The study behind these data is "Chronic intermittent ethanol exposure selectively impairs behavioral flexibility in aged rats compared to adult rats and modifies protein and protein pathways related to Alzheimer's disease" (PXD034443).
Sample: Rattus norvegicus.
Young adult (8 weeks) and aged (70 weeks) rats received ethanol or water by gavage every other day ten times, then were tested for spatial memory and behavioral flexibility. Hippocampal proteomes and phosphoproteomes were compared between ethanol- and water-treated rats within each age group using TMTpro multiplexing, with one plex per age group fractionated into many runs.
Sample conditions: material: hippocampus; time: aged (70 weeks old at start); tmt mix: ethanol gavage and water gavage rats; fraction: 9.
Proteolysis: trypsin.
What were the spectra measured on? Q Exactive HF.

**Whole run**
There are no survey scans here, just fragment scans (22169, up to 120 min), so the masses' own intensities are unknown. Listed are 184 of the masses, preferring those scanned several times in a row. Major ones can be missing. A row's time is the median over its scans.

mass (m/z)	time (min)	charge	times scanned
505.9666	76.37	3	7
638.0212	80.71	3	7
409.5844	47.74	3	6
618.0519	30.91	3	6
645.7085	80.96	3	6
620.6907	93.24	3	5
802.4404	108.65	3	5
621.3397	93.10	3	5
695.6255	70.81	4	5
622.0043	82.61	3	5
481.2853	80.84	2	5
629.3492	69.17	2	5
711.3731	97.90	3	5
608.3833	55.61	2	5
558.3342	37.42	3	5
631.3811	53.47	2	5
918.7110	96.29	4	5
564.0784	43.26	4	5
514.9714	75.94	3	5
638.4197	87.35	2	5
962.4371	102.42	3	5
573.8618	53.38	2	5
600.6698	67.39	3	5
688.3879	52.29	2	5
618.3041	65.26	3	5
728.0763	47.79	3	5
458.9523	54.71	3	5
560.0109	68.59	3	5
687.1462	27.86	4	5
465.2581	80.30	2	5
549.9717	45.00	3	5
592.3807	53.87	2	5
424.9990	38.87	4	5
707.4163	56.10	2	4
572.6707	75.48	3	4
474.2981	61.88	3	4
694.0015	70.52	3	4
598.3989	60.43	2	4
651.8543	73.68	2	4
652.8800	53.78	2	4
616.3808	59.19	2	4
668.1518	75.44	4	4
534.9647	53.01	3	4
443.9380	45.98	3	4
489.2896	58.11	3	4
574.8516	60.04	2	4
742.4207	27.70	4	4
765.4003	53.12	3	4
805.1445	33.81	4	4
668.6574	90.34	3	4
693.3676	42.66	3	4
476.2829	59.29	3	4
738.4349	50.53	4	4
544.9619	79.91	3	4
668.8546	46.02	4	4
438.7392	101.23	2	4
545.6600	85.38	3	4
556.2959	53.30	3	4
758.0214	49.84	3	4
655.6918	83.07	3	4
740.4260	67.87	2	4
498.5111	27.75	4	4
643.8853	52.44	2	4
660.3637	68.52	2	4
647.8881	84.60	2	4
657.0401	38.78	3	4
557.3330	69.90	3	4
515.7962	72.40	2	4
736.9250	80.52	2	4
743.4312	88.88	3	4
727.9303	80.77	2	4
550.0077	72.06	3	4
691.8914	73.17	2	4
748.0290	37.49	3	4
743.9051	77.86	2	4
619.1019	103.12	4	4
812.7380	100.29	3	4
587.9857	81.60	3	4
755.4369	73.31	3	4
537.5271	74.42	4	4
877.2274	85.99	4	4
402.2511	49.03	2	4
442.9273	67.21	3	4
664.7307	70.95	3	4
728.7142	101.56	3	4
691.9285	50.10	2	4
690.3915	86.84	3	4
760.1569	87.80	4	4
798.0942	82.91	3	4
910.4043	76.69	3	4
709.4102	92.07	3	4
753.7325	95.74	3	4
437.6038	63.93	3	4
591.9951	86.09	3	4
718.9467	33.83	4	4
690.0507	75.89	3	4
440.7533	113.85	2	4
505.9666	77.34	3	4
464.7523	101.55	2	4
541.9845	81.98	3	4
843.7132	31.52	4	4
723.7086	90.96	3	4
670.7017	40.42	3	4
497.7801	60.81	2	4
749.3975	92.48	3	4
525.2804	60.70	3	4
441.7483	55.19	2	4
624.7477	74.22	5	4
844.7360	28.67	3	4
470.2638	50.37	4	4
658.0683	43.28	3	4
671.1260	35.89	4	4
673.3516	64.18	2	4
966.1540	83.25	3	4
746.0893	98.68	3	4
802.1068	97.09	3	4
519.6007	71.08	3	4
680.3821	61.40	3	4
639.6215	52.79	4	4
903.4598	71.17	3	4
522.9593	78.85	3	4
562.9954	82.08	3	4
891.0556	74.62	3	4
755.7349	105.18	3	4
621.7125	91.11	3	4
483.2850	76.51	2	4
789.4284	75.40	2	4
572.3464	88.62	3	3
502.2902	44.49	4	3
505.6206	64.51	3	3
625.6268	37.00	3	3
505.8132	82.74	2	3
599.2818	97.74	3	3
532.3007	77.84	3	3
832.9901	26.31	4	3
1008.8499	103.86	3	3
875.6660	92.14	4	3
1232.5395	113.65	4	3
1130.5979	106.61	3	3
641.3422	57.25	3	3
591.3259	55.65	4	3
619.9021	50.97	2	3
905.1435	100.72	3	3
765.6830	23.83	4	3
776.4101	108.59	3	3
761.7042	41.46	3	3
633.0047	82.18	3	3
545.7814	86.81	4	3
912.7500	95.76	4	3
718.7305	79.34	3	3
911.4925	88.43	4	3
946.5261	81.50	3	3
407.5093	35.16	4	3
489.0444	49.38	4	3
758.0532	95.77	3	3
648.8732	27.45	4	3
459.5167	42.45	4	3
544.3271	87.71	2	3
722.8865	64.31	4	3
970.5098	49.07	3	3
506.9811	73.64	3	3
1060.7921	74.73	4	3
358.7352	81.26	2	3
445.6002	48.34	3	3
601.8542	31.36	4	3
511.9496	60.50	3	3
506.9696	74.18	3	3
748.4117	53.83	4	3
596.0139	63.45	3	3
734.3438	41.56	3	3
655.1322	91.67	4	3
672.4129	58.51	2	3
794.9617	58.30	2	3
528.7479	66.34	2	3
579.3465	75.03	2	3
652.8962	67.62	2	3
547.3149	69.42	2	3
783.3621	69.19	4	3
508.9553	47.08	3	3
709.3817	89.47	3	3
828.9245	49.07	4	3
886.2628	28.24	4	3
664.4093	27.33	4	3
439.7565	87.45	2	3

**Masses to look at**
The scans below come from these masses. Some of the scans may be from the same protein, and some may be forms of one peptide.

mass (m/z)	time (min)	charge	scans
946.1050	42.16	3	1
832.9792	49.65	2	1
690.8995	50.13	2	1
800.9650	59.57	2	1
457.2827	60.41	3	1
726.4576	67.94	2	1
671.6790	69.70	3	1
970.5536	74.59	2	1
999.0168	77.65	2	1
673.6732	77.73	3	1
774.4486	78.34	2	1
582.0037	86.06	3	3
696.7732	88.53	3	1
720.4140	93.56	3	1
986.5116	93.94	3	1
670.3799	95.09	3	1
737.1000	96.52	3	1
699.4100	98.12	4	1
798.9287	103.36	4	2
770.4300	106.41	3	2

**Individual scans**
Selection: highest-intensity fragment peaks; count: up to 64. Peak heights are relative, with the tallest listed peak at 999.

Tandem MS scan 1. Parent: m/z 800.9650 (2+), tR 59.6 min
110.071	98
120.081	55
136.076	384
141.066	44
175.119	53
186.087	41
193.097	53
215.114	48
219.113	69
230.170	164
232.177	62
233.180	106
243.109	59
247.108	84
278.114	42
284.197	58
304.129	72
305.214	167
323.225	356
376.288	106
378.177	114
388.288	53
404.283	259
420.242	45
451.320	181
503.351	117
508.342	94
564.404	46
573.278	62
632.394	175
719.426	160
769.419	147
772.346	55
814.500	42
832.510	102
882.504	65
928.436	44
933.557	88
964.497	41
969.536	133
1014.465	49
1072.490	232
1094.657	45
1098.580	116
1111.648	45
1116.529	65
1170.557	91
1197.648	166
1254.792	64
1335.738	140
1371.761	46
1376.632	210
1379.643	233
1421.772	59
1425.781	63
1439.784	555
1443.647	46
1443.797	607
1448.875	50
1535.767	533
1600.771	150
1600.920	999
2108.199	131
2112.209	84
Candidates, best first:
#1 (+304.21)-VVESLTC(+57.02)GK(+304.21) [firm, 99%]
Source protein: Tudor domain-containing protein 7 (Tdrd7, Q9R1R4)
Ion assignments: 305.214 -> whole tag; 376.288 -> a1; 404.283 -> b1; 451.320 -> y1; 503.351 -> b2; 508.342 -> y2; 632.394 -> b3; 719.426 -> b4; 769.419 -> y4; 814.500 -> b5-H2O; 832.510 -> b5; 882.504 -> y5; 933.557 -> b6; 969.536 -> y6; 1098.580 -> y7; 1197.648 -> y8; 1600.920 -> precursor

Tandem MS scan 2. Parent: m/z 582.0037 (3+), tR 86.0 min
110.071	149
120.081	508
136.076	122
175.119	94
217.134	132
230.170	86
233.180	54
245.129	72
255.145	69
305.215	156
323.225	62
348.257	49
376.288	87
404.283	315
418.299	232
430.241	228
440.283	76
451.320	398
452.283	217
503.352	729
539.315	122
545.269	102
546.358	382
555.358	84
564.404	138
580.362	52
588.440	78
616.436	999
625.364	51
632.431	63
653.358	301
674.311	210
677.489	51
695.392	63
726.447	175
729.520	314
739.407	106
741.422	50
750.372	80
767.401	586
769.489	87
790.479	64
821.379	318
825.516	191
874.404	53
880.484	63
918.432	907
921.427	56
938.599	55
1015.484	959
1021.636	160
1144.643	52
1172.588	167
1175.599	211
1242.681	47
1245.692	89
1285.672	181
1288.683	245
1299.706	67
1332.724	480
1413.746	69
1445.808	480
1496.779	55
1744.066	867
Candidates, best first:
#1 (+304.21)-VVIIPPFEDGTPR [firm, 99%]
Source protein: Signal-induced proliferation-associated 1 like 3 (Sipa1l3, F1LYG2)
Ion assignments: 120.081 -> F immonium; 175.119 -> y1; 217.134 -> internal PF-CO; 245.129 -> internal PF; 255.145 -> y2-NH3; 305.215 -> whole tag; 376.288 -> a1; 404.283 -> b1; 430.241 -> y4; 503.352 -> b2; 545.269 -> y5; 588.440 -> a3; 616.436 -> b3; 674.311 -> y6; 729.520 -> b4; 821.379 -> y7; 918.432 -> y8; 1015.484 -> y9

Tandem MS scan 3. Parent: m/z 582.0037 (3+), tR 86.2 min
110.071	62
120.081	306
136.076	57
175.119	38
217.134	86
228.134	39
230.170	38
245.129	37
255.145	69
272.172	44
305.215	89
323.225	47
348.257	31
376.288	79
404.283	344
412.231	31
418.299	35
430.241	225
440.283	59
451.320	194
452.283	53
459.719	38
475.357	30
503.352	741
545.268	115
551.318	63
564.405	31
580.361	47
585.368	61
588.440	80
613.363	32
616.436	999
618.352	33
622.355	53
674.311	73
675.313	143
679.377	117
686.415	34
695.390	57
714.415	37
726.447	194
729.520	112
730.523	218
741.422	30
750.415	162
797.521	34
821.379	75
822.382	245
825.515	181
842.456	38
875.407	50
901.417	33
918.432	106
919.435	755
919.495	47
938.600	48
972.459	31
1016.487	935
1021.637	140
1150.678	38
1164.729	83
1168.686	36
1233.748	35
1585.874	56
Same precursor as scan 2 and at about the same time. Shared peaks include scan 2's b3, b4, y1, y4, y5, y6, y7 and y8.
Candidates, best first:
#1 (+304.21)-VVIIPPFEDGTPR [firm, 99%]
Source protein: Signal-induced proliferation-associated 1 like 3 (Sipa1l3, F1LYG2)
Ion assignments: 120.081 -> F immonium; 175.119 -> y1; 217.134 -> internal PF-CO; 245.129 -> internal PF; 255.145 -> y2-NH3; 272.172 -> y2; 305.215 -> whole tag; 376.288 -> a1; 404.283 -> b1; 412.231 -> y4-H2O; 430.241 -> y4; 459.719 -> y8(2+); 475.357 -> a2; 503.352 -> b2; 545.268 -> y5; 588.440 -> a3; 616.436 -> b3; 674.311 -> y6; 729.520 -> b4; 821.379 -> y7; 918.432 -> y8

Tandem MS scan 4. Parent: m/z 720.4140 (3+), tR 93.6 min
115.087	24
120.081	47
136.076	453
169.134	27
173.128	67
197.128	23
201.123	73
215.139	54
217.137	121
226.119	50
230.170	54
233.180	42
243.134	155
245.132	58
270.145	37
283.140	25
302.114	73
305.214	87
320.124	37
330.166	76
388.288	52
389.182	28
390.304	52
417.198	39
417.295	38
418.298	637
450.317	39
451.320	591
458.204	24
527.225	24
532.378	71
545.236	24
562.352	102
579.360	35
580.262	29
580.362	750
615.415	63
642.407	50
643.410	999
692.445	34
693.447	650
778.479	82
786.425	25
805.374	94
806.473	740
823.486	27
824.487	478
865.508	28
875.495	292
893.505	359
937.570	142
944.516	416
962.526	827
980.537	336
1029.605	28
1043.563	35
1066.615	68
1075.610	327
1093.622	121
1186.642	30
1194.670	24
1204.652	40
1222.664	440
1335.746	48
Candidates, best first:
#1 (+304.21)-LPQYSSLEIMLEK(+304.21) [firm, 99%]
Source protein: HECT domain E3 ubiquitin protein ligase 4 (Hectd4, A0A8I5ZZM0)
Ion assignments: 136.076 -> Y immonium; 173.128 -> internal SL-CO; 201.123 -> internal SL; 215.139 -> internal LE-CO; 217.137 -> internal IM-CO; 226.119 -> internal PQ; 243.134 -> internal LE; 245.132 -> internal IM; 305.214 -> whole tag; 330.166 -> internal SLE; 389.182 -> internal PQY; 390.304 -> a1; 417.198 -> internal SSLE; 418.298 -> b1; 451.320 -> y1; 562.352 -> y2-H2O; 580.362 -> y2; 615.415 -> a3; 643.410 -> b3; 693.447 -> y3; 778.479 -> a4; 806.473 -> b4; 824.487 -> y4; 865.508 -> a5; 875.495 -> b5-H2O; 893.505 -> b5; 937.570 -> y5; 962.526 -> b6-H2O; 980.537 -> b6; 1066.615 -> y6; 1075.610 -> b7-H2O; 1093.622 -> b7; 1194.670 -> a8; 1204.652 -> b8-H2O; 1222.664 -> b8; 1335.746 -> b9

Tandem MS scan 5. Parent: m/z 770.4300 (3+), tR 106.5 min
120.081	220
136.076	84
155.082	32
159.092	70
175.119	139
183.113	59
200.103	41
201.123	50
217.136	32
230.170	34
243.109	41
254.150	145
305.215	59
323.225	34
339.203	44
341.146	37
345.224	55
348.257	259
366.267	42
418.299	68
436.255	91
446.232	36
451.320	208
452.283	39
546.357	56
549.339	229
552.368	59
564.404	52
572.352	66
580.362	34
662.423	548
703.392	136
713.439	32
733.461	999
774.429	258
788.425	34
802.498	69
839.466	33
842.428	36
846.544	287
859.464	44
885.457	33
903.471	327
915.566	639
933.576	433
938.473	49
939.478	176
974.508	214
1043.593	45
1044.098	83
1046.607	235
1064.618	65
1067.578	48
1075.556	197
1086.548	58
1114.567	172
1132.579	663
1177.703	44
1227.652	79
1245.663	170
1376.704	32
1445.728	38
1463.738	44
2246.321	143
Candidates, best first:
#1 (+304.21)-MLLAISMIGTAEAMNLGIR [firm, 99%]
Source protein: 3-hydroxyisobutyrate dehydrogenase, mitochondrial (Hibadh, P29266)
Ion assignments: 175.119 -> y1; 183.113 -> internal IS-H2O; 201.123 -> internal IS; 305.215 -> whole tag; 345.224 -> y3; 436.255 -> b1; 549.339 -> b2; 572.352 -> y5; 662.423 -> b3; 703.392 -> y6; 733.461 -> b4; 774.429 -> y7; 846.544 -> b5; 885.457 -> y8-H2O; 903.471 -> y8; 915.566 -> b6-H2O; 933.576 -> b6; 974.508 -> y9; 1046.607 -> b7-H2O; 1064.618 -> b7; 1075.556 -> y10; 1114.567 -> y11-H2O; 1132.579 -> y11; 1177.703 -> b8; 1227.652 -> y12-H2O; 1245.663 -> y12; 1376.704 -> y13; 1445.728 -> y14-H2O; 1463.738 -> y14

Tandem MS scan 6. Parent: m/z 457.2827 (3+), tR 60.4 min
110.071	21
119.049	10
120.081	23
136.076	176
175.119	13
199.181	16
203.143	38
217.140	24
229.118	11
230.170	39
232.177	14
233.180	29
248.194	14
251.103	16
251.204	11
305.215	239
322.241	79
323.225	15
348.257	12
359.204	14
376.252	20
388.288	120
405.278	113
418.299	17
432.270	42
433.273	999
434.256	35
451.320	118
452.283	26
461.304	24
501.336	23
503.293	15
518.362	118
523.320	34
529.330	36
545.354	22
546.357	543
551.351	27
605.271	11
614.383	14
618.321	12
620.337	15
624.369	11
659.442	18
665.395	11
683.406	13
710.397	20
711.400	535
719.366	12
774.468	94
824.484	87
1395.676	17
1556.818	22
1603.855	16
Candidates, best first:
#1 (+304.21)-AGLLMEK(+304.21) [good, 90%]
Source protein: Mucin 5B, oligomeric mucus/gel-forming (Muc5b, D3ZAU0)
Ion assignments: 305.215 -> whole tag; 348.257 -> a1; 376.252 -> b1; 405.278 -> a2; 433.273 -> b2; 451.320 -> y1; 518.362 -> a3; 546.357 -> b3; 659.442 -> b4; 711.400 -> y3; 824.484 -> y4

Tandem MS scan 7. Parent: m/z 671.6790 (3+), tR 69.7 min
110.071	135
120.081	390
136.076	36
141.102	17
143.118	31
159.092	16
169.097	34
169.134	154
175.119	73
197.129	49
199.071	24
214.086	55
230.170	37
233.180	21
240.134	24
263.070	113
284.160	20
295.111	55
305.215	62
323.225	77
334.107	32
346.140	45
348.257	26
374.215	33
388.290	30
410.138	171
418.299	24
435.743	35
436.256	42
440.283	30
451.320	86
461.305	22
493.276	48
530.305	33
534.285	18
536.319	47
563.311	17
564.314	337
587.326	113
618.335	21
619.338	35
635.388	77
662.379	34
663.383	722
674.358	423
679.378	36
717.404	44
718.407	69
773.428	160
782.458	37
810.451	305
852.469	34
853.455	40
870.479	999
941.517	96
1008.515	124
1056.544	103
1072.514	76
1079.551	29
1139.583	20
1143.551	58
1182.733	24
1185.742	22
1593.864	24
Candidates, best first:
#1 (+304.21)-MGAVFM(+15.99)DAPVSGGVGAAR [firm, 99%]
Source protein: 3-hydroxyisobutyrate dehydrogenase, mitochondrial (Hibadh, P29266)
Ion assignments: 120.081 -> F immonium; 141.102 -> internal AP-CO; 169.097 -> internal AP; 169.134 -> internal PV-CO; 175.119 -> y1; 197.129 -> internal PV; 263.070 -> internal M(+15.99)D; 284.160 -> internal PVS; 295.111 -> internal FM(+15.99); 305.215 -> whole tag; 334.107 -> internal M(+15.99)DA; 374.215 -> y4; 410.138 -> internal FM(+15.99)D; 435.743 -> y10(2+); 436.256 -> b1; 493.276 -> b2; 530.305 -> y6; 536.319 -> a3; 564.314 -> b3; 587.326 -> y7; 635.388 -> a4; 663.383 -> b4; 674.358 -> y8; 773.428 -> y9; 782.458 -> a5; 810.451 -> b5; 852.469 -> y10-H2O; 853.455 -> y10-NH3; 870.479 -> y10; 941.517 -> y11; 1008.515 -> b7-CH4SO; 1056.544 -> y12; 1072.514 -> b7; 1079.551 -> b8-CH4SO; 1139.583 -> y13-CH4SO; 1143.551 -> b8

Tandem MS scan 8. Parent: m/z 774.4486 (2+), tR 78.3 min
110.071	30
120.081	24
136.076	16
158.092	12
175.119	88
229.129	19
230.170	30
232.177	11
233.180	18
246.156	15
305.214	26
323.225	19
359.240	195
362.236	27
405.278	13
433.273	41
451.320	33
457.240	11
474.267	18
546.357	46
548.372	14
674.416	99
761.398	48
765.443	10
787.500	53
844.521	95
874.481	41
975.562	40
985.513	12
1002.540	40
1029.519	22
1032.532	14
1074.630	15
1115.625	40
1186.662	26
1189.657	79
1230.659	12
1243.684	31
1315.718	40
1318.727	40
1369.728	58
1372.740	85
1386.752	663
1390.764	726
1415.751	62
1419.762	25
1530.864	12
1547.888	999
Candidates, best first:
#1 (+304.21)-GALQLGMVDIAR [firm, 99%]
Source protein: HECT domain E3 ubiquitin protein ligase 4 (Hectd4, A0A8I5ZZM0)
Ion assignments: 158.092 -> y1-NH3; 175.119 -> y1; 229.129 -> y2-NH3; 246.156 -> y2; 305.214 -> whole tag; 359.240 -> y3; 362.236 -> b1; 405.278 -> a2; 433.273 -> b2; 457.240 -> y4-NH3; 474.267 -> y4; 546.357 -> b3; 674.416 -> b4; 761.398 -> y7; 765.443 -> precursor-H2O(2+); 787.500 -> b5; 844.521 -> b6; 874.481 -> y8; 975.562 -> b7; 985.513 -> y9-NH3; 1002.540 -> y9; 1074.630 -> b8; 1115.625 -> y10; 1186.662 -> y11; 1189.657 -> b9; 1547.888 -> precursor

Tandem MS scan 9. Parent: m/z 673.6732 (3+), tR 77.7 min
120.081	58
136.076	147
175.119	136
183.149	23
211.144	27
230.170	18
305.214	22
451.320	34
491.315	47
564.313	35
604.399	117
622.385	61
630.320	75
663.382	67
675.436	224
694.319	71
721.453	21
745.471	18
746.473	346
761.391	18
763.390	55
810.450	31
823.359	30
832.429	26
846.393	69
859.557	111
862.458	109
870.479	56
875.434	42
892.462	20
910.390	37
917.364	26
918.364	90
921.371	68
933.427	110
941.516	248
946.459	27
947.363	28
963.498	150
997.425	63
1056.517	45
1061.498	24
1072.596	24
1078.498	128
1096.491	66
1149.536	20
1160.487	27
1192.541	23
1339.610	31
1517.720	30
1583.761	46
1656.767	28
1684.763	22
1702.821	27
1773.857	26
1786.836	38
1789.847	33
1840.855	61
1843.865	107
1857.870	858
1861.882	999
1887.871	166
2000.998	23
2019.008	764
Candidates, best first:
#1 (+304.21)-MGAVFMDAPVSGGVGAAR plus a sodium ion in place of a proton (+21.982 Da), site not determined [tentative, 40%]
Source protein: 3-hydroxyisobutyrate dehydrogenase, mitochondrial (Hibadh, P29266), if the peptide is right
Ion assignments: 120.081 -> F immonium; 175.119 -> y1; 305.214 -> whole tag; 564.313 -> b3; 663.382 -> b4; 810.450 -> b5; 870.479 -> y10; 941.516 -> y11; 1061.498 -> y12-NH3; 1078.498 -> b7; 1149.536 -> b8; 1192.541 -> y13-NH3; 1339.610 -> y14-NH3; 1583.761 -> y17; 1702.821 -> b15; 1773.857 -> b16; 2019.008 -> precursor

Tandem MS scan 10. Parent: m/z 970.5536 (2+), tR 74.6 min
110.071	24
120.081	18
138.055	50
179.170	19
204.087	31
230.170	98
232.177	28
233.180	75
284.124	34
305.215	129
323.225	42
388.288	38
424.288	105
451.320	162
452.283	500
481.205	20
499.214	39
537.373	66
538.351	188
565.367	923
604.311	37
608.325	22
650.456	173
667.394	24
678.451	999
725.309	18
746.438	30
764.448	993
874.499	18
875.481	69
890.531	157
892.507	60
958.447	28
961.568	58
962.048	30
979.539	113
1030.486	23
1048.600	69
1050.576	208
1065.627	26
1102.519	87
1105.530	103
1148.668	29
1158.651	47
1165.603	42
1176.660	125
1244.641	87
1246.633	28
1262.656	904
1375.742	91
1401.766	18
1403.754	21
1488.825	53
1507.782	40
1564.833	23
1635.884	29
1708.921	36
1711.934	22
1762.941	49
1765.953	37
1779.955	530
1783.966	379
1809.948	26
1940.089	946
Candidates, best first:
#1 (+304.21)-FLIPN(+0.98)ASQPESK(+304.21) [firm, 99%]
Source protein: 14-3-3 protein zeta/delta (Ywhaz, P63102)
Ion assignments: 120.081 -> F immonium; 284.124 -> internal PN(+0.98)A; 305.215 -> whole tag; 424.288 -> a1; 451.320 -> y1; 452.283 -> b1; 499.214 -> internal PN(+0.98)ASQ; 537.373 -> a2; 538.351 -> y2; 565.367 -> b2; 650.456 -> a3; 667.394 -> y3; 678.451 -> b3; 746.438 -> y4-H2O; 764.448 -> y4; 874.499 -> y5-H2O; 875.481 -> y5-NH3; 890.531 -> b5; 892.507 -> y5; 961.568 -> b6; 962.048 -> precursor-NH3(2+); 979.539 -> y6; 1048.600 -> b7; 1050.576 -> y7; 1148.668 -> a8; 1158.651 -> b8-H2O; 1165.603 -> y8; 1176.660 -> b8; 1244.641 -> y9-H2O; 1262.656 -> y9; 1375.742 -> y10; 1488.825 -> y11; 1940.089 -> precursor

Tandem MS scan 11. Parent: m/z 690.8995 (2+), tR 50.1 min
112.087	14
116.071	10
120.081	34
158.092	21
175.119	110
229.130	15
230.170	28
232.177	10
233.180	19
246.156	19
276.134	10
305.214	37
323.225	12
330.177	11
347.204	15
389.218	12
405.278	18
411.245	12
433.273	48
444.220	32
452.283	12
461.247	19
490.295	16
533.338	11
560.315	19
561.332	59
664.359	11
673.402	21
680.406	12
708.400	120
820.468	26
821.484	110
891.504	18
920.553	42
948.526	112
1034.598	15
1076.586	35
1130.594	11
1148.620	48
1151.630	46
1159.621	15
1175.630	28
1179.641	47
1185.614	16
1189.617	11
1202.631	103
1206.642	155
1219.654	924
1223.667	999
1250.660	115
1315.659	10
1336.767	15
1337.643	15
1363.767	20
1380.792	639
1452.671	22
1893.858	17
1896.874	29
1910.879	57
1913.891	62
Candidates, best first:
#1 (+304.21)-QGAFLVNTAR [firm, 99%]
Source protein: C-terminal-binding protein 1 (Ctbp1, Q9Z2F5)
Ion assignments: 112.087 -> R-NH3 immonium; 120.081 -> F immonium; 158.092 -> y1-NH3; 175.119 -> y1; 229.130 -> y2-NH3; 246.156 -> y2; 276.134 -> internal GAF; 305.214 -> whole tag; 330.177 -> y3-NH3; 347.204 -> y3; 389.218 -> internal GAFL; 405.278 -> a1; 433.273 -> b1; 444.220 -> y4-NH3; 461.247 -> y4; 490.295 -> b2; 533.338 -> a3; 560.315 -> y5; 561.332 -> b3; 673.402 -> y6; 680.406 -> a4; 708.400 -> b4; 820.468 -> y7; 821.484 -> b5; 891.504 -> y8; 920.553 -> b6; 948.526 -> y9; 1034.598 -> b7; 1380.792 -> precursor

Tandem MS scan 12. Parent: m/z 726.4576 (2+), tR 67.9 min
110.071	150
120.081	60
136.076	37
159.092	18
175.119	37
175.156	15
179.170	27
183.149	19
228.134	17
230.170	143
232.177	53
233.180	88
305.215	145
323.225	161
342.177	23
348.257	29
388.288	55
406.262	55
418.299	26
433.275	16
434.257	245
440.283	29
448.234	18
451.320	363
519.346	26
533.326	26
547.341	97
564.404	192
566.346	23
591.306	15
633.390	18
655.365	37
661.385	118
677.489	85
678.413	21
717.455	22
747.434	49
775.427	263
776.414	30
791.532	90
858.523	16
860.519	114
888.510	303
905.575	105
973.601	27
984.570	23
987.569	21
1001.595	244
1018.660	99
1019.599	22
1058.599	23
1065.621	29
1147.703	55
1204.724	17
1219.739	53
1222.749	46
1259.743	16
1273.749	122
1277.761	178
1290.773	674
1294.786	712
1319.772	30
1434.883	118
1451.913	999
Candidates, best first:
#1 (+304.21)-EINNIIK(+304.21) [tentative, 45%]
#2 (+304.21)-EINNLLK(+304.21) [tentative, 45%]
#3 (+304.21)-ELNNLLK(+304.21) [speculative, 5%]
Mass alone cannot separate the I and L versions.
Source protein: HECT domain E3 ubiquitin protein ligase 4 (Hectd4, A0A8I5ZZM0) (or a close relative)
Ion assignments, assuming the first: 305.215 -> whole tag; 342.177 -> internal INN; 406.262 -> a1; 434.257 -> b1; 451.320 -> y1; 519.346 -> a2; 547.341 -> b2; 564.404 -> y2; 633.390 -> a3; 661.385 -> b3; 677.489 -> y3; 717.455 -> precursor-H2O(2+); 747.434 -> a4; 775.427 -> b4; 791.532 -> y4; 860.519 -> a5; 888.510 -> b5; 905.575 -> y5; 973.601 -> a6; 984.570 -> b6-NH3; 1001.595 -> b6; 1018.660 -> y6; 1451.913 -> precursor

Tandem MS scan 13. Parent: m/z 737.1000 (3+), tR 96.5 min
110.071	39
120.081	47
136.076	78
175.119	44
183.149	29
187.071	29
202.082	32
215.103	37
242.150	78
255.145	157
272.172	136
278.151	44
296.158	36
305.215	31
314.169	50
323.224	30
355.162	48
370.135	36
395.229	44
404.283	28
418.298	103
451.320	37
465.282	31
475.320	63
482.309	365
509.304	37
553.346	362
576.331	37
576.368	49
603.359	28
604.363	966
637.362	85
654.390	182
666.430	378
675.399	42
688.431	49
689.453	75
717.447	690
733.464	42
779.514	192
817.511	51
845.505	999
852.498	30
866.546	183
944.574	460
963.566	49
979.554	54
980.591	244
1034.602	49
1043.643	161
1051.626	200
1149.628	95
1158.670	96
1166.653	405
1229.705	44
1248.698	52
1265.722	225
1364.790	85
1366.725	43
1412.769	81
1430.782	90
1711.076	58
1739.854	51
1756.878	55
Candidates, best first:
#1 (+304.21)-LGEIQVVDANSLLAPLPR [firm, 99%]
Source protein: Cytosolic endo-beta-N-acetylglucosaminidase (Engase, A6HL61)
Ion assignments: 175.119 -> y1; 187.071 -> internal GE; 202.082 -> internal NS; 215.103 -> internal VD; 242.150 -> internal IQ; 255.145 -> y2-NH3; 272.172 -> y2; 305.215 -> whole tag; 314.169 -> internal VVD; 418.298 -> b1; 465.282 -> y4-NH3; 475.320 -> b2; 482.309 -> y4; 553.346 -> y5; 576.368 -> a3; 604.363 -> b3; 666.430 -> y6; 689.453 -> a4; 717.447 -> b4; 779.514 -> y7; 817.511 -> a5; 845.505 -> b5; 866.546 -> y8; 944.574 -> b6; 963.566 -> y9-NH3; 980.591 -> y9; 1034.602 -> y10-NH3; 1043.643 -> b7; 1051.626 -> y10; 1149.628 -> y11-NH3; 1158.670 -> b8; 1166.653 -> y11; 1229.705 -> b9; 1248.698 -> y12-NH3; 1265.722 -> y12; 1364.790 -> y13; 1412.769 -> b11-H2O; 1430.782 -> b11

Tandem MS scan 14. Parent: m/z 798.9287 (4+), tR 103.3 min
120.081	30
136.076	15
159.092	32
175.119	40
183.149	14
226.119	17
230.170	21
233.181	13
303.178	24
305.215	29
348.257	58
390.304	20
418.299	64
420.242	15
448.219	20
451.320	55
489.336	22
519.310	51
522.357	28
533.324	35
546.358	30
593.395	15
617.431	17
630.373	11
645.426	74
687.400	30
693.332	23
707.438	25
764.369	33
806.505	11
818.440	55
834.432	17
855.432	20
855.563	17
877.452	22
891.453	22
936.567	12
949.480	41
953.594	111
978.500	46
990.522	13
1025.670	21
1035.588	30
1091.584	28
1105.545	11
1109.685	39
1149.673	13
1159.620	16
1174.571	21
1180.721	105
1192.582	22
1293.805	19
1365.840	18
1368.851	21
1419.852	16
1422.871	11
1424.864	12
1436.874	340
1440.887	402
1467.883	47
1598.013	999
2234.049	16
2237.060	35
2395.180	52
Candidates, best first:
#1 (+304.21)-LDPGMMPLPDTAAGLEWSSLVNAAK(+304.21) [good, 90%]
Source protein: Signal-induced proliferation-associated 1 like 3 (Sipa1l3, F1LYG2)
Ion assignments: 159.092 -> W immonium; 305.215 -> whole tag; 390.304 -> a1; 418.299 -> b1; 451.320 -> y1; 522.357 -> y2; 533.324 -> b2; 593.395 -> y3; 630.373 -> b3; 687.400 -> b4; 707.438 -> y4; 806.505 -> y5; 818.440 -> b5; 949.480 -> b6; 1159.620 -> b8

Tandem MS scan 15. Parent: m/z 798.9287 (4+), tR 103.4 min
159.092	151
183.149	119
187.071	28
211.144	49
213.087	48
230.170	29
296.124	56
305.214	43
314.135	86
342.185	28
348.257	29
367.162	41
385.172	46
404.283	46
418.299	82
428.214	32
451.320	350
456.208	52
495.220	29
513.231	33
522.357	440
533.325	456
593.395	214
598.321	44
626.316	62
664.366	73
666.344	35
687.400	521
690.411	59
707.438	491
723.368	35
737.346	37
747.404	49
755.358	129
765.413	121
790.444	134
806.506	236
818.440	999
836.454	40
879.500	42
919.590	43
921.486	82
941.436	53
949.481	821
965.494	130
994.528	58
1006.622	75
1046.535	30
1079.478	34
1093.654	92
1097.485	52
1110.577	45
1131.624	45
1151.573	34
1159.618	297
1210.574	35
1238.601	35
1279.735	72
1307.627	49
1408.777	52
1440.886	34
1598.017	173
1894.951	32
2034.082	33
The same precursor as scan 14 and at about the same time. Shared peaks include that scan's b5, b6, b8, y1, y2, y3, y4 and y5.
Candidates, best first:
#1 (+304.21)-LDPGMMPLPDTAAGLEWSSLVNAAK(+304.21) [firm, 99%]
Source protein: Signal-induced proliferation-associated 1 like 3 (Sipa1l3, F1LYG2)
Ion assignments: 159.092 -> W immonium; 183.149 -> internal PL-CO; 211.144 -> internal PL; 213.087 -> internal DP; 296.124 -> internal PDT-H2O; 305.214 -> whole tag; 314.135 -> internal PDT; 342.185 -> internal MPL; 385.172 -> internal PDTA; 418.299 -> b1; 451.320 -> y1; 456.208 -> internal PDTAA; 513.231 -> internal PDTAAG; 522.357 -> y2; 533.325 -> b2; 593.395 -> y3; 687.400 -> b4; 690.411 -> y4-NH3; 707.438 -> y4; 790.444 -> a5; 806.506 -> y5; 818.440 -> b5; 919.590 -> y6; 921.486 -> a6; 949.481 -> b6; 1006.622 -> y7; 1046.535 -> b7; 1093.654 -> y8; 1131.624 -> a8; 1159.618 -> b8; 1279.735 -> y9; 1408.777 -> y10; 2034.082 -> y17

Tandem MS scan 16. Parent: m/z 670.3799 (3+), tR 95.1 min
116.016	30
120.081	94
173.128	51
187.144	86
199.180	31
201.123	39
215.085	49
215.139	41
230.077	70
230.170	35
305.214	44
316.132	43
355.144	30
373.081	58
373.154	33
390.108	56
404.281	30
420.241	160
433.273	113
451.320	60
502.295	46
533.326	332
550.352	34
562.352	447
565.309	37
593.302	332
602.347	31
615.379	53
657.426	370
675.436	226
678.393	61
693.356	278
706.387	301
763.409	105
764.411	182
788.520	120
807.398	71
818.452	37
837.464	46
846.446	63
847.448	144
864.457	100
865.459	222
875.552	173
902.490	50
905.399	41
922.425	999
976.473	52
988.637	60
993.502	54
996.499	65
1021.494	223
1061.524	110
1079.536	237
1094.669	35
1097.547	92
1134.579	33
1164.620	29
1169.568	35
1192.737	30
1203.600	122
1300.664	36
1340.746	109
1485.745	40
Candidates, best first:
#1 (+304.21)-DIC(+57.02)NDVLSLLE(-18.01)K(+304.21) [good, 90%]
Source protein: 14-3-3 protein zeta/delta (Ywhaz, P63102)
Ion assignments: 173.128 -> internal LS-CO; 201.123 -> internal LS; 230.077 -> internal ND; 305.214 -> whole tag; 390.108 -> internal C(+57.02)ND; 420.241 -> b1; 451.320 -> y1; 533.326 -> b2; 562.352 -> y2; 657.426 -> y3-H2O; 675.436 -> y3; 693.356 -> b3; 788.520 -> y4; 807.398 -> b4; 875.552 -> y5; 905.399 -> b5-NH3; 922.425 -> b5; 988.637 -> y6; 993.502 -> a6; 1021.494 -> b6; 1134.579 -> b7; 1203.600 -> b8-H2O

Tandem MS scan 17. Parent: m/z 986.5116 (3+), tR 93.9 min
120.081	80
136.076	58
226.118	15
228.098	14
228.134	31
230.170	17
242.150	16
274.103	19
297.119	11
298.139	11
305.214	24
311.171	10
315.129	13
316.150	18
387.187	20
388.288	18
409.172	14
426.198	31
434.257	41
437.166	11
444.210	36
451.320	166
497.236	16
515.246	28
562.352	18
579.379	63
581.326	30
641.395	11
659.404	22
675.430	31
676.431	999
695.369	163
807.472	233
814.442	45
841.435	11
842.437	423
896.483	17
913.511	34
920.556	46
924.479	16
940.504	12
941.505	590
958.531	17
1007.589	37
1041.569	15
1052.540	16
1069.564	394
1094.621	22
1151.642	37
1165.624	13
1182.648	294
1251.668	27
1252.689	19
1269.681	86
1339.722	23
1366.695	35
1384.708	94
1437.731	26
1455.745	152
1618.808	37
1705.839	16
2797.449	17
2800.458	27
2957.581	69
Candidates, best first:
#1 (+304.21)-EFNFVQLSDAYSTGSSLMPQK(+304.21) [firm, 99%]
Source protein: Argininosuccinate lyase (Asl, P20673)
Ion assignments: 120.081 -> F immonium; 136.076 -> Y immonium; 226.118 -> internal PQ; 228.134 -> internal VQ; 242.150 -> internal QL; 274.103 -> internal SDA; 298.139 -> internal LSD-H2O; 305.214 -> whole tag; 316.150 -> internal LSD; 387.187 -> internal LSDA; 409.172 -> internal YSTG; 434.257 -> b1; 437.166 -> internal SDAY; 444.210 -> internal QLSD; 451.320 -> y1; 562.352 -> y2-NH3; 579.379 -> y2; 581.326 -> b2; 659.404 -> y3-NH3; 676.431 -> y3; 695.369 -> b3; 807.472 -> y4; 814.442 -> a4; 842.437 -> b4; 913.511 -> a5; 920.556 -> y5; 924.479 -> b5-NH3; 941.505 -> b5; 1007.589 -> y6; 1041.569 -> a6; 1052.540 -> b6-NH3; 1069.564 -> b6; 1094.621 -> y7; 1151.642 -> y8; 1165.624 -> b7-NH3; 1182.648 -> b7; 1251.668 -> b8-H2O; 1252.689 -> y9; 1269.681 -> b8; 1339.722 -> y10; 1366.695 -> b9-H2O; 1384.708 -> b9; 1437.731 -> b10-H2O; 1455.745 -> b10; 1618.808 -> b11; 1705.839 -> b12

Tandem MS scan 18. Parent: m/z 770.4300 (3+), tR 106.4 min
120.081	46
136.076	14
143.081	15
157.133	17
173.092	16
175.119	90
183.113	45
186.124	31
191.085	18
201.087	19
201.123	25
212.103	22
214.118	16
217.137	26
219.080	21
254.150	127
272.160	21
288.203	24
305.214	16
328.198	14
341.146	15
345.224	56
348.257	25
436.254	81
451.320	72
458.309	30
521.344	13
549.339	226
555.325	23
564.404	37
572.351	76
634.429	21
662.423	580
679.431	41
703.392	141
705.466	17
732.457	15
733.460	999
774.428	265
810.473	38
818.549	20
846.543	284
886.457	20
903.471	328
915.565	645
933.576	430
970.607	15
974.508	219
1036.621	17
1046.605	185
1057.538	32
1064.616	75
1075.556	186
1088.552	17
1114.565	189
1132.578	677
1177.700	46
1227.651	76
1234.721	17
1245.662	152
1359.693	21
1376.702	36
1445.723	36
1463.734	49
The same precursor as scan 5 and at about the same time. The peaks in common include scan 5's y7, y8, y9, y10, y11, y12, y13 and y14.
Candidates, best first:
#1 (+304.21)-MLLAISMIGTAEAMNLGIR [firm, 99%]
Source protein: 3-hydroxyisobutyrate dehydrogenase, mitochondrial (Hibadh, P29266)
Ion assignments: 173.092 -> internal TA; 175.119 -> y1; 183.113 -> internal IS-H2O; 191.085 -> internal SM-CO; 201.087 -> internal AE; 201.123 -> internal IS; 219.080 -> internal SM; 254.150 -> internal AIS-H2O; 272.160 -> internal AIS; 288.203 -> y2; 305.214 -> whole tag; 328.198 -> y3-NH3; 345.224 -> y3; 436.254 -> b1; 458.309 -> y4; 521.344 -> a2; 549.339 -> b2; 555.325 -> y5-NH3; 572.351 -> y5; 634.429 -> a3; 662.423 -> b3; 703.392 -> y6; 705.466 -> a4; 733.460 -> b4; 774.428 -> y7; 818.549 -> a5; 846.543 -> b5; 903.471 -> y8; 915.565 -> b6-H2O; 933.576 -> b6; 974.508 -> y9; 1036.621 -> a7; 1046.605 -> b7-H2O; 1057.538 -> y10-H2O; 1064.616 -> b7; 1075.556 -> y10; 1114.565 -> y11-H2O; 1132.578 -> y11; 1177.700 -> b8; 1227.651 -> y12-H2O; 1234.721 -> b9; 1245.662 -> y12; 1376.702 -> y13; 1445.723 -> y14-H2O; 1463.734 -> y14

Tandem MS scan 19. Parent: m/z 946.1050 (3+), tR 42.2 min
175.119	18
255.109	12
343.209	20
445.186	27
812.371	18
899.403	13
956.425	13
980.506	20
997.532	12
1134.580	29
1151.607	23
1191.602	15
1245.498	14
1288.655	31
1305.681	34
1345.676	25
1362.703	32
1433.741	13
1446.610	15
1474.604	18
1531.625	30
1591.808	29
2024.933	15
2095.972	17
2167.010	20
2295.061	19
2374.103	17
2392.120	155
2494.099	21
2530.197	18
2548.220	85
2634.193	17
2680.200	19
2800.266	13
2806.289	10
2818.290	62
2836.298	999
Candidates, best first:
#1 (+42.01)-MDRPGAAASGC(+57.02)ESAAGPGPGPGASWRPAR [firm, 99%]
Source protein: phosphatidylinositol-3,5-bisphosphate 3-phosphatase (Mtmr1, A0A8I5Y1D5)
Ion assignments: 175.119 -> y1; 343.209 -> y3; 445.186 -> b3; 812.371 -> b8; 899.403 -> b9; 956.425 -> b10; 980.506 -> y9-NH3; 997.532 -> y9; 1134.580 -> y11-NH3; 1151.607 -> y11; 1191.602 -> y12-NH3; 1245.498 -> b12; 1288.655 -> y13-NH3; 1305.681 -> y13; 1345.676 -> y14-NH3; 1362.703 -> y14; 1433.741 -> y15; 1446.610 -> a15; 1474.604 -> b15; 1531.625 -> b16; 1591.808 -> y17; 2024.933 -> y21; 2095.972 -> y22; 2167.010 -> y23; 2295.061 -> y25; 2374.103 -> y26-H2O; 2392.120 -> y26; 2494.099 -> b26; 2530.197 -> y27-H2O; 2548.220 -> y27; 2836.298 -> precursor

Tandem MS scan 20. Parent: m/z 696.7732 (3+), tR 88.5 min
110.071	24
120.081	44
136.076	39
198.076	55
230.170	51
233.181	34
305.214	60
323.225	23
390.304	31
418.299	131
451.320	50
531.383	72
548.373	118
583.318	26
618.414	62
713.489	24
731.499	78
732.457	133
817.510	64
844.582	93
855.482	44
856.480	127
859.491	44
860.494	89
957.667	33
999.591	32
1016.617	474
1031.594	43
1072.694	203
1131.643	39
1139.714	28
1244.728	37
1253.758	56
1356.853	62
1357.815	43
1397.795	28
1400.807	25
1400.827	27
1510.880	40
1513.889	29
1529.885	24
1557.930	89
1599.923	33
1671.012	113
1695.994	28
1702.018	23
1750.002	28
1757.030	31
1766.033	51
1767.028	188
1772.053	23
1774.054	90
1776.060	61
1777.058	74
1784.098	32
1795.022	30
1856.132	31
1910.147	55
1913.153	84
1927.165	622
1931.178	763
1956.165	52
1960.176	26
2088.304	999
Candidates, best first:
#1 (+304.21)-LLSLLLDQRPSPK(+304.21) [firm, 99%]
Source protein: HECT domain E3 ubiquitin protein ligase 4 (Hectd4, A0A8I5ZZM0)
Ion assignments: 305.214 -> whole tag; 390.304 -> a1; 418.299 -> b1; 451.320 -> y1; 531.383 -> b2; 548.373 -> y2; 618.414 -> b3; 713.489 -> b4-H2O; 731.499 -> b4; 732.457 -> y4; 844.582 -> b5; 957.667 -> b6; 999.591 -> y6-NH3; 1016.617 -> y6; 1072.694 -> b7; 1131.643 -> y7; 1244.728 -> y8; 1356.853 -> b9; 1357.815 -> y9; 1557.930 -> y11; 1671.012 -> y12; 2088.304 -> precursor

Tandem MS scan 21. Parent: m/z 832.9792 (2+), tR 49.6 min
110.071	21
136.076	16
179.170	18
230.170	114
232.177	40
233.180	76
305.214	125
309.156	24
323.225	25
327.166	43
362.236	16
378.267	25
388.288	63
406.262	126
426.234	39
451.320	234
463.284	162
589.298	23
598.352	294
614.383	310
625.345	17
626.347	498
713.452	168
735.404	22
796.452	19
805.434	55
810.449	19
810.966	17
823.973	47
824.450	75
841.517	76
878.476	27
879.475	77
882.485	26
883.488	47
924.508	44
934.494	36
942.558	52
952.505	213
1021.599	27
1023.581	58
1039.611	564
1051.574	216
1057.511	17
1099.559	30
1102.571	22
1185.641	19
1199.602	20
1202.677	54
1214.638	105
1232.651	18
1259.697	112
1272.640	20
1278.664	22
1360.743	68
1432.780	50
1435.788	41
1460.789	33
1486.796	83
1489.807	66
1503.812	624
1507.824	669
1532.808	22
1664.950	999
Candidates, best first:
#1 (+304.21)-TGYPTQVYK(+304.21) [firm, 99%]
Source protein: Signal-induced proliferation-associated 1 like 3 (Sipa1l3, F1LYG2)
Ion assignments: 136.076 -> Y immonium; 305.214 -> whole tag; 309.156 -> internal PTQ-H2O; 327.166 -> internal PTQ; 378.267 -> a1; 406.262 -> b1; 426.234 -> internal PTQV; 451.320 -> y1; 463.284 -> b2; 589.298 -> internal PTQVY; 598.352 -> a3; 614.383 -> y2; 626.347 -> b3; 713.452 -> y3; 796.452 -> a5; 823.973 -> precursor-H2O(2+); 824.450 -> b5; 841.517 -> y4; 924.508 -> a6; 934.494 -> b6-H2O; 942.558 -> y5; 952.505 -> b6; 1021.599 -> y6-H2O; 1023.581 -> a7; 1039.611 -> y6; 1051.574 -> b7; 1185.641 -> y7-NH3; 1202.677 -> y7; 1214.638 -> b8; 1259.697 -> y8; 1664.950 -> precursor

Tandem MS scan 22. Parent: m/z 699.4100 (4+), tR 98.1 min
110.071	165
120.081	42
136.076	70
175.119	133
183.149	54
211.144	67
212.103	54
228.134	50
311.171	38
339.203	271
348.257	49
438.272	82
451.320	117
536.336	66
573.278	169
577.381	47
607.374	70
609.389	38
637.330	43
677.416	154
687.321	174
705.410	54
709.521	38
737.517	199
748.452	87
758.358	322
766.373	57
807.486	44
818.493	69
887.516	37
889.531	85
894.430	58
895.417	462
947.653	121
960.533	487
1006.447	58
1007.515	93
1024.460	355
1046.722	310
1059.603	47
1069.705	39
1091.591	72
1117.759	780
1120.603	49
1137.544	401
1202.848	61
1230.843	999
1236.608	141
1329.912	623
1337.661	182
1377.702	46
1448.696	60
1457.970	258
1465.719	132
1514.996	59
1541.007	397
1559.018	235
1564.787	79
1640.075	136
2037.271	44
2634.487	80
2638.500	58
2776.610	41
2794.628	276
Candidates, best first:
#1 (+304.21)-K(+304.21)PLVALVQTVIEHANPWDR [firm, 99%]
Source protein: Tudor domain-containing protein 7 (Tdrd7, Q9R1R4)
Ion assignments: 110.071 -> H immonium; 175.119 -> y1; 183.149 -> internal PL-CO; 211.144 -> internal PL; 212.103 -> internal NP; 228.134 -> internal VQ; 573.278 -> y4; 687.321 -> y5; 709.521 -> a1; 737.517 -> b1; 758.358 -> y6; 895.417 -> y7; 947.653 -> b3; 1006.447 -> y8-H2O; 1024.460 -> y8; 1046.722 -> b4; 1117.759 -> b5; 1137.544 -> y9; 1202.848 -> a6; 1230.843 -> b6; 1236.608 -> y10; 1329.912 -> b7; 1337.661 -> y11; 1448.696 -> y12-NH3; 1457.970 -> b8; 1465.719 -> y12; 1541.007 -> b9-H2O; 1559.018 -> b9; 1564.787 -> y13; 1640.075 -> b10-H2O; 2037.271 -> b13; 2794.628 -> precursor
Looks chimeric with: (+304.21)-GLETIASDVVSLASK(+304.21)/3 at m/z 700.08, with 451.320 -> y1; 609.389 -> y3; 705.410 -> b4; 818.493 -> b5; 889.531 -> b6; 1091.591 -> b8

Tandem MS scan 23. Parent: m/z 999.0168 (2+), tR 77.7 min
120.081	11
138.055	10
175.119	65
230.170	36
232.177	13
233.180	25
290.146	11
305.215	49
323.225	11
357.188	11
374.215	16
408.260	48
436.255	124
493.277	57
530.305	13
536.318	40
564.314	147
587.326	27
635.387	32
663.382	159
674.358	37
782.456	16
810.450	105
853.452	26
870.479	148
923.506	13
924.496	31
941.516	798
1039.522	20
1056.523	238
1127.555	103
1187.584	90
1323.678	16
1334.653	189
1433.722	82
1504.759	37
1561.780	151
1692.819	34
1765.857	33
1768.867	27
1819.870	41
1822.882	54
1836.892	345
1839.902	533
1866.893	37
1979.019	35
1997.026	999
Relative to scan 7, the neutral mass is about 16.00 Da lighter. Recurring here: that scan's b5, y1, y4, y6, y7, y8, y10 and y11. Moved by the same mass: that scan's b7 to 1056.523, b8 to 1127.555.
Candidates, best first:
#1 (+304.21)-MGAVFMDAPVSGGVGAAR [firm, 99%]
Source protein: 3-hydroxyisobutyrate dehydrogenase, mitochondrial (Hibadh, P29266)
Ion assignments: 120.081 -> F immonium; 175.119 -> y1; 305.215 -> whole tag; 357.188 -> y4-NH3; 374.215 -> y4; 408.260 -> a1; 436.255 -> b1; 493.277 -> b2; 530.305 -> y6; 536.318 -> a3; 564.314 -> b3; 587.326 -> y7; 635.387 -> a4; 663.382 -> b4; 674.358 -> y8; 782.456 -> a5; 810.450 -> b5; 853.452 -> y10-NH3; 870.479 -> y10; 923.506 -> y11-H2O; 924.496 -> y11-NH3; 941.516 -> y11; 1039.522 -> y12-NH3; 1056.523 -> b7; 1127.555 -> b8; 1187.584 -> y13; 1323.678 -> b10; 1334.653 -> y14; 1433.722 -> y15; 1504.759 -> y16; 1561.780 -> y17; 1997.026 -> precursor

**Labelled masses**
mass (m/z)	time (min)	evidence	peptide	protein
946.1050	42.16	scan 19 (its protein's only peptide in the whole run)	(+42.01)-MDRPGAAASGC(+57.02)ESAAGPGPGPGASWRPAR	Mtmr1 (rests on one peptide)
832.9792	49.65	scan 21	(+304.21)-TGYPTQVYK(+304.21)	Sipa1l3
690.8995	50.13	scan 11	(+304.21)-QGAFLVNTAR	Ctbp1
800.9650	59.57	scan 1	(+304.21)-VVESLTC(+57.02)GK(+304.21)	Tdrd7
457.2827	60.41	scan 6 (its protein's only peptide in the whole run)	(+304.21)-AGLLMEK(+304.21)	Muc5b (rests on one peptide)
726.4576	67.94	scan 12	(+304.21)-EINNIIK(+304.21) (I or L uncertain)	Hectd4 (or a close relative)
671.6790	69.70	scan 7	(+304.21)-MGAVFM(+15.99)DAPVSGGVGAAR	Hibadh
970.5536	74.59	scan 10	(+304.21)-FLIPN(+0.98)ASQPESK(+304.21)	Ywhaz
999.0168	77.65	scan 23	(+304.21)-MGAVFMDAPVSGGVGAAR	Hibadh
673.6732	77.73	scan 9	(+304.21)-MGAVFMDAPVSGGVGAAR with a sodium ion in place of a proton (+21.982 Da); the site is not settled (only a guess)	Hibadh, if the peptide is right
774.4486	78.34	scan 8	(+304.21)-GALQLGMVDIAR	Hectd4
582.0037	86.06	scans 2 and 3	(+304.21)-VVIIPPFEDGTPR	Sipa1l3
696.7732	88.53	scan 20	(+304.21)-LLSLLLDQRPSPK(+304.21)	Hectd4
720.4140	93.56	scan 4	(+304.21)-LPQYSSLEIMLEK(+304.21)	Hectd4
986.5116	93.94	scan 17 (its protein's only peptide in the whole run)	(+304.21)-EFNFVQLSDAYSTGSSLMPQK(+304.21)	Asl (rests on one peptide)
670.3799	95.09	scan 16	(+304.21)-DIC(+57.02)NDVLSLLE(-18.01)K(+304.21)	Ywhaz
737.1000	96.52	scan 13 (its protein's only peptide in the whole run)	(+304.21)-LGEIQVVDANSLLAPLPR	Engase (rests on one peptide)
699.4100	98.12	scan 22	(+304.21)-K(+304.21)PLVALVQTVIEHANPWDR	Tdrd7
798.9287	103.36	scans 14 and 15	(+304.21)-LDPGMMPLPDTAAGLEWSSLVNAAK(+304.21)	Sipa1l3
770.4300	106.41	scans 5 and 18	(+304.21)-MLLAISMIGTAEAMNLGIR	Hibadh

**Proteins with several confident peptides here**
- Scans 1 and 22: 2 peptides of Tudor domain-containing protein 7 (Tdrd7, Q9R1R4). These scans cover residues 609-617 and 1062-1080 of its 1113 residues.
- Scans 2, 3, 14, 15 and 21: 3 peptides of Signal-induced proliferation-associated 1 like 3 (Sipa1l3, F1LYG2). These scans cover residues 1029-1041, 1403-1411 and 1629-1653 of its 1776 residues.
- Scans 4, 8, 12 and 20: 4 peptides of HECT domain E3 ubiquitin protein ligase 4 (Hectd4, A0A8I5ZZM0). These scans cover residues 870-876, 1921-1933, 2795-2806 and 4480-4492 of its 4506 residues. 1 of the peptides could also come from a close relative.
- Scans 5, 7, 18 and 23: 2 peptides of 3-hydroxyisobutyrate dehydrogenase, mitochondrial (Hibadh, P29266). These scans cover residues 149-166 and 213-231 of its 335 residues. Scan 9 may belong here too.
- Scans 10 and 16: 2 peptides of 14-3-3 protein zeta/delta (Ywhaz, P63102). These scans cover residues 92-115 of its 245 residues.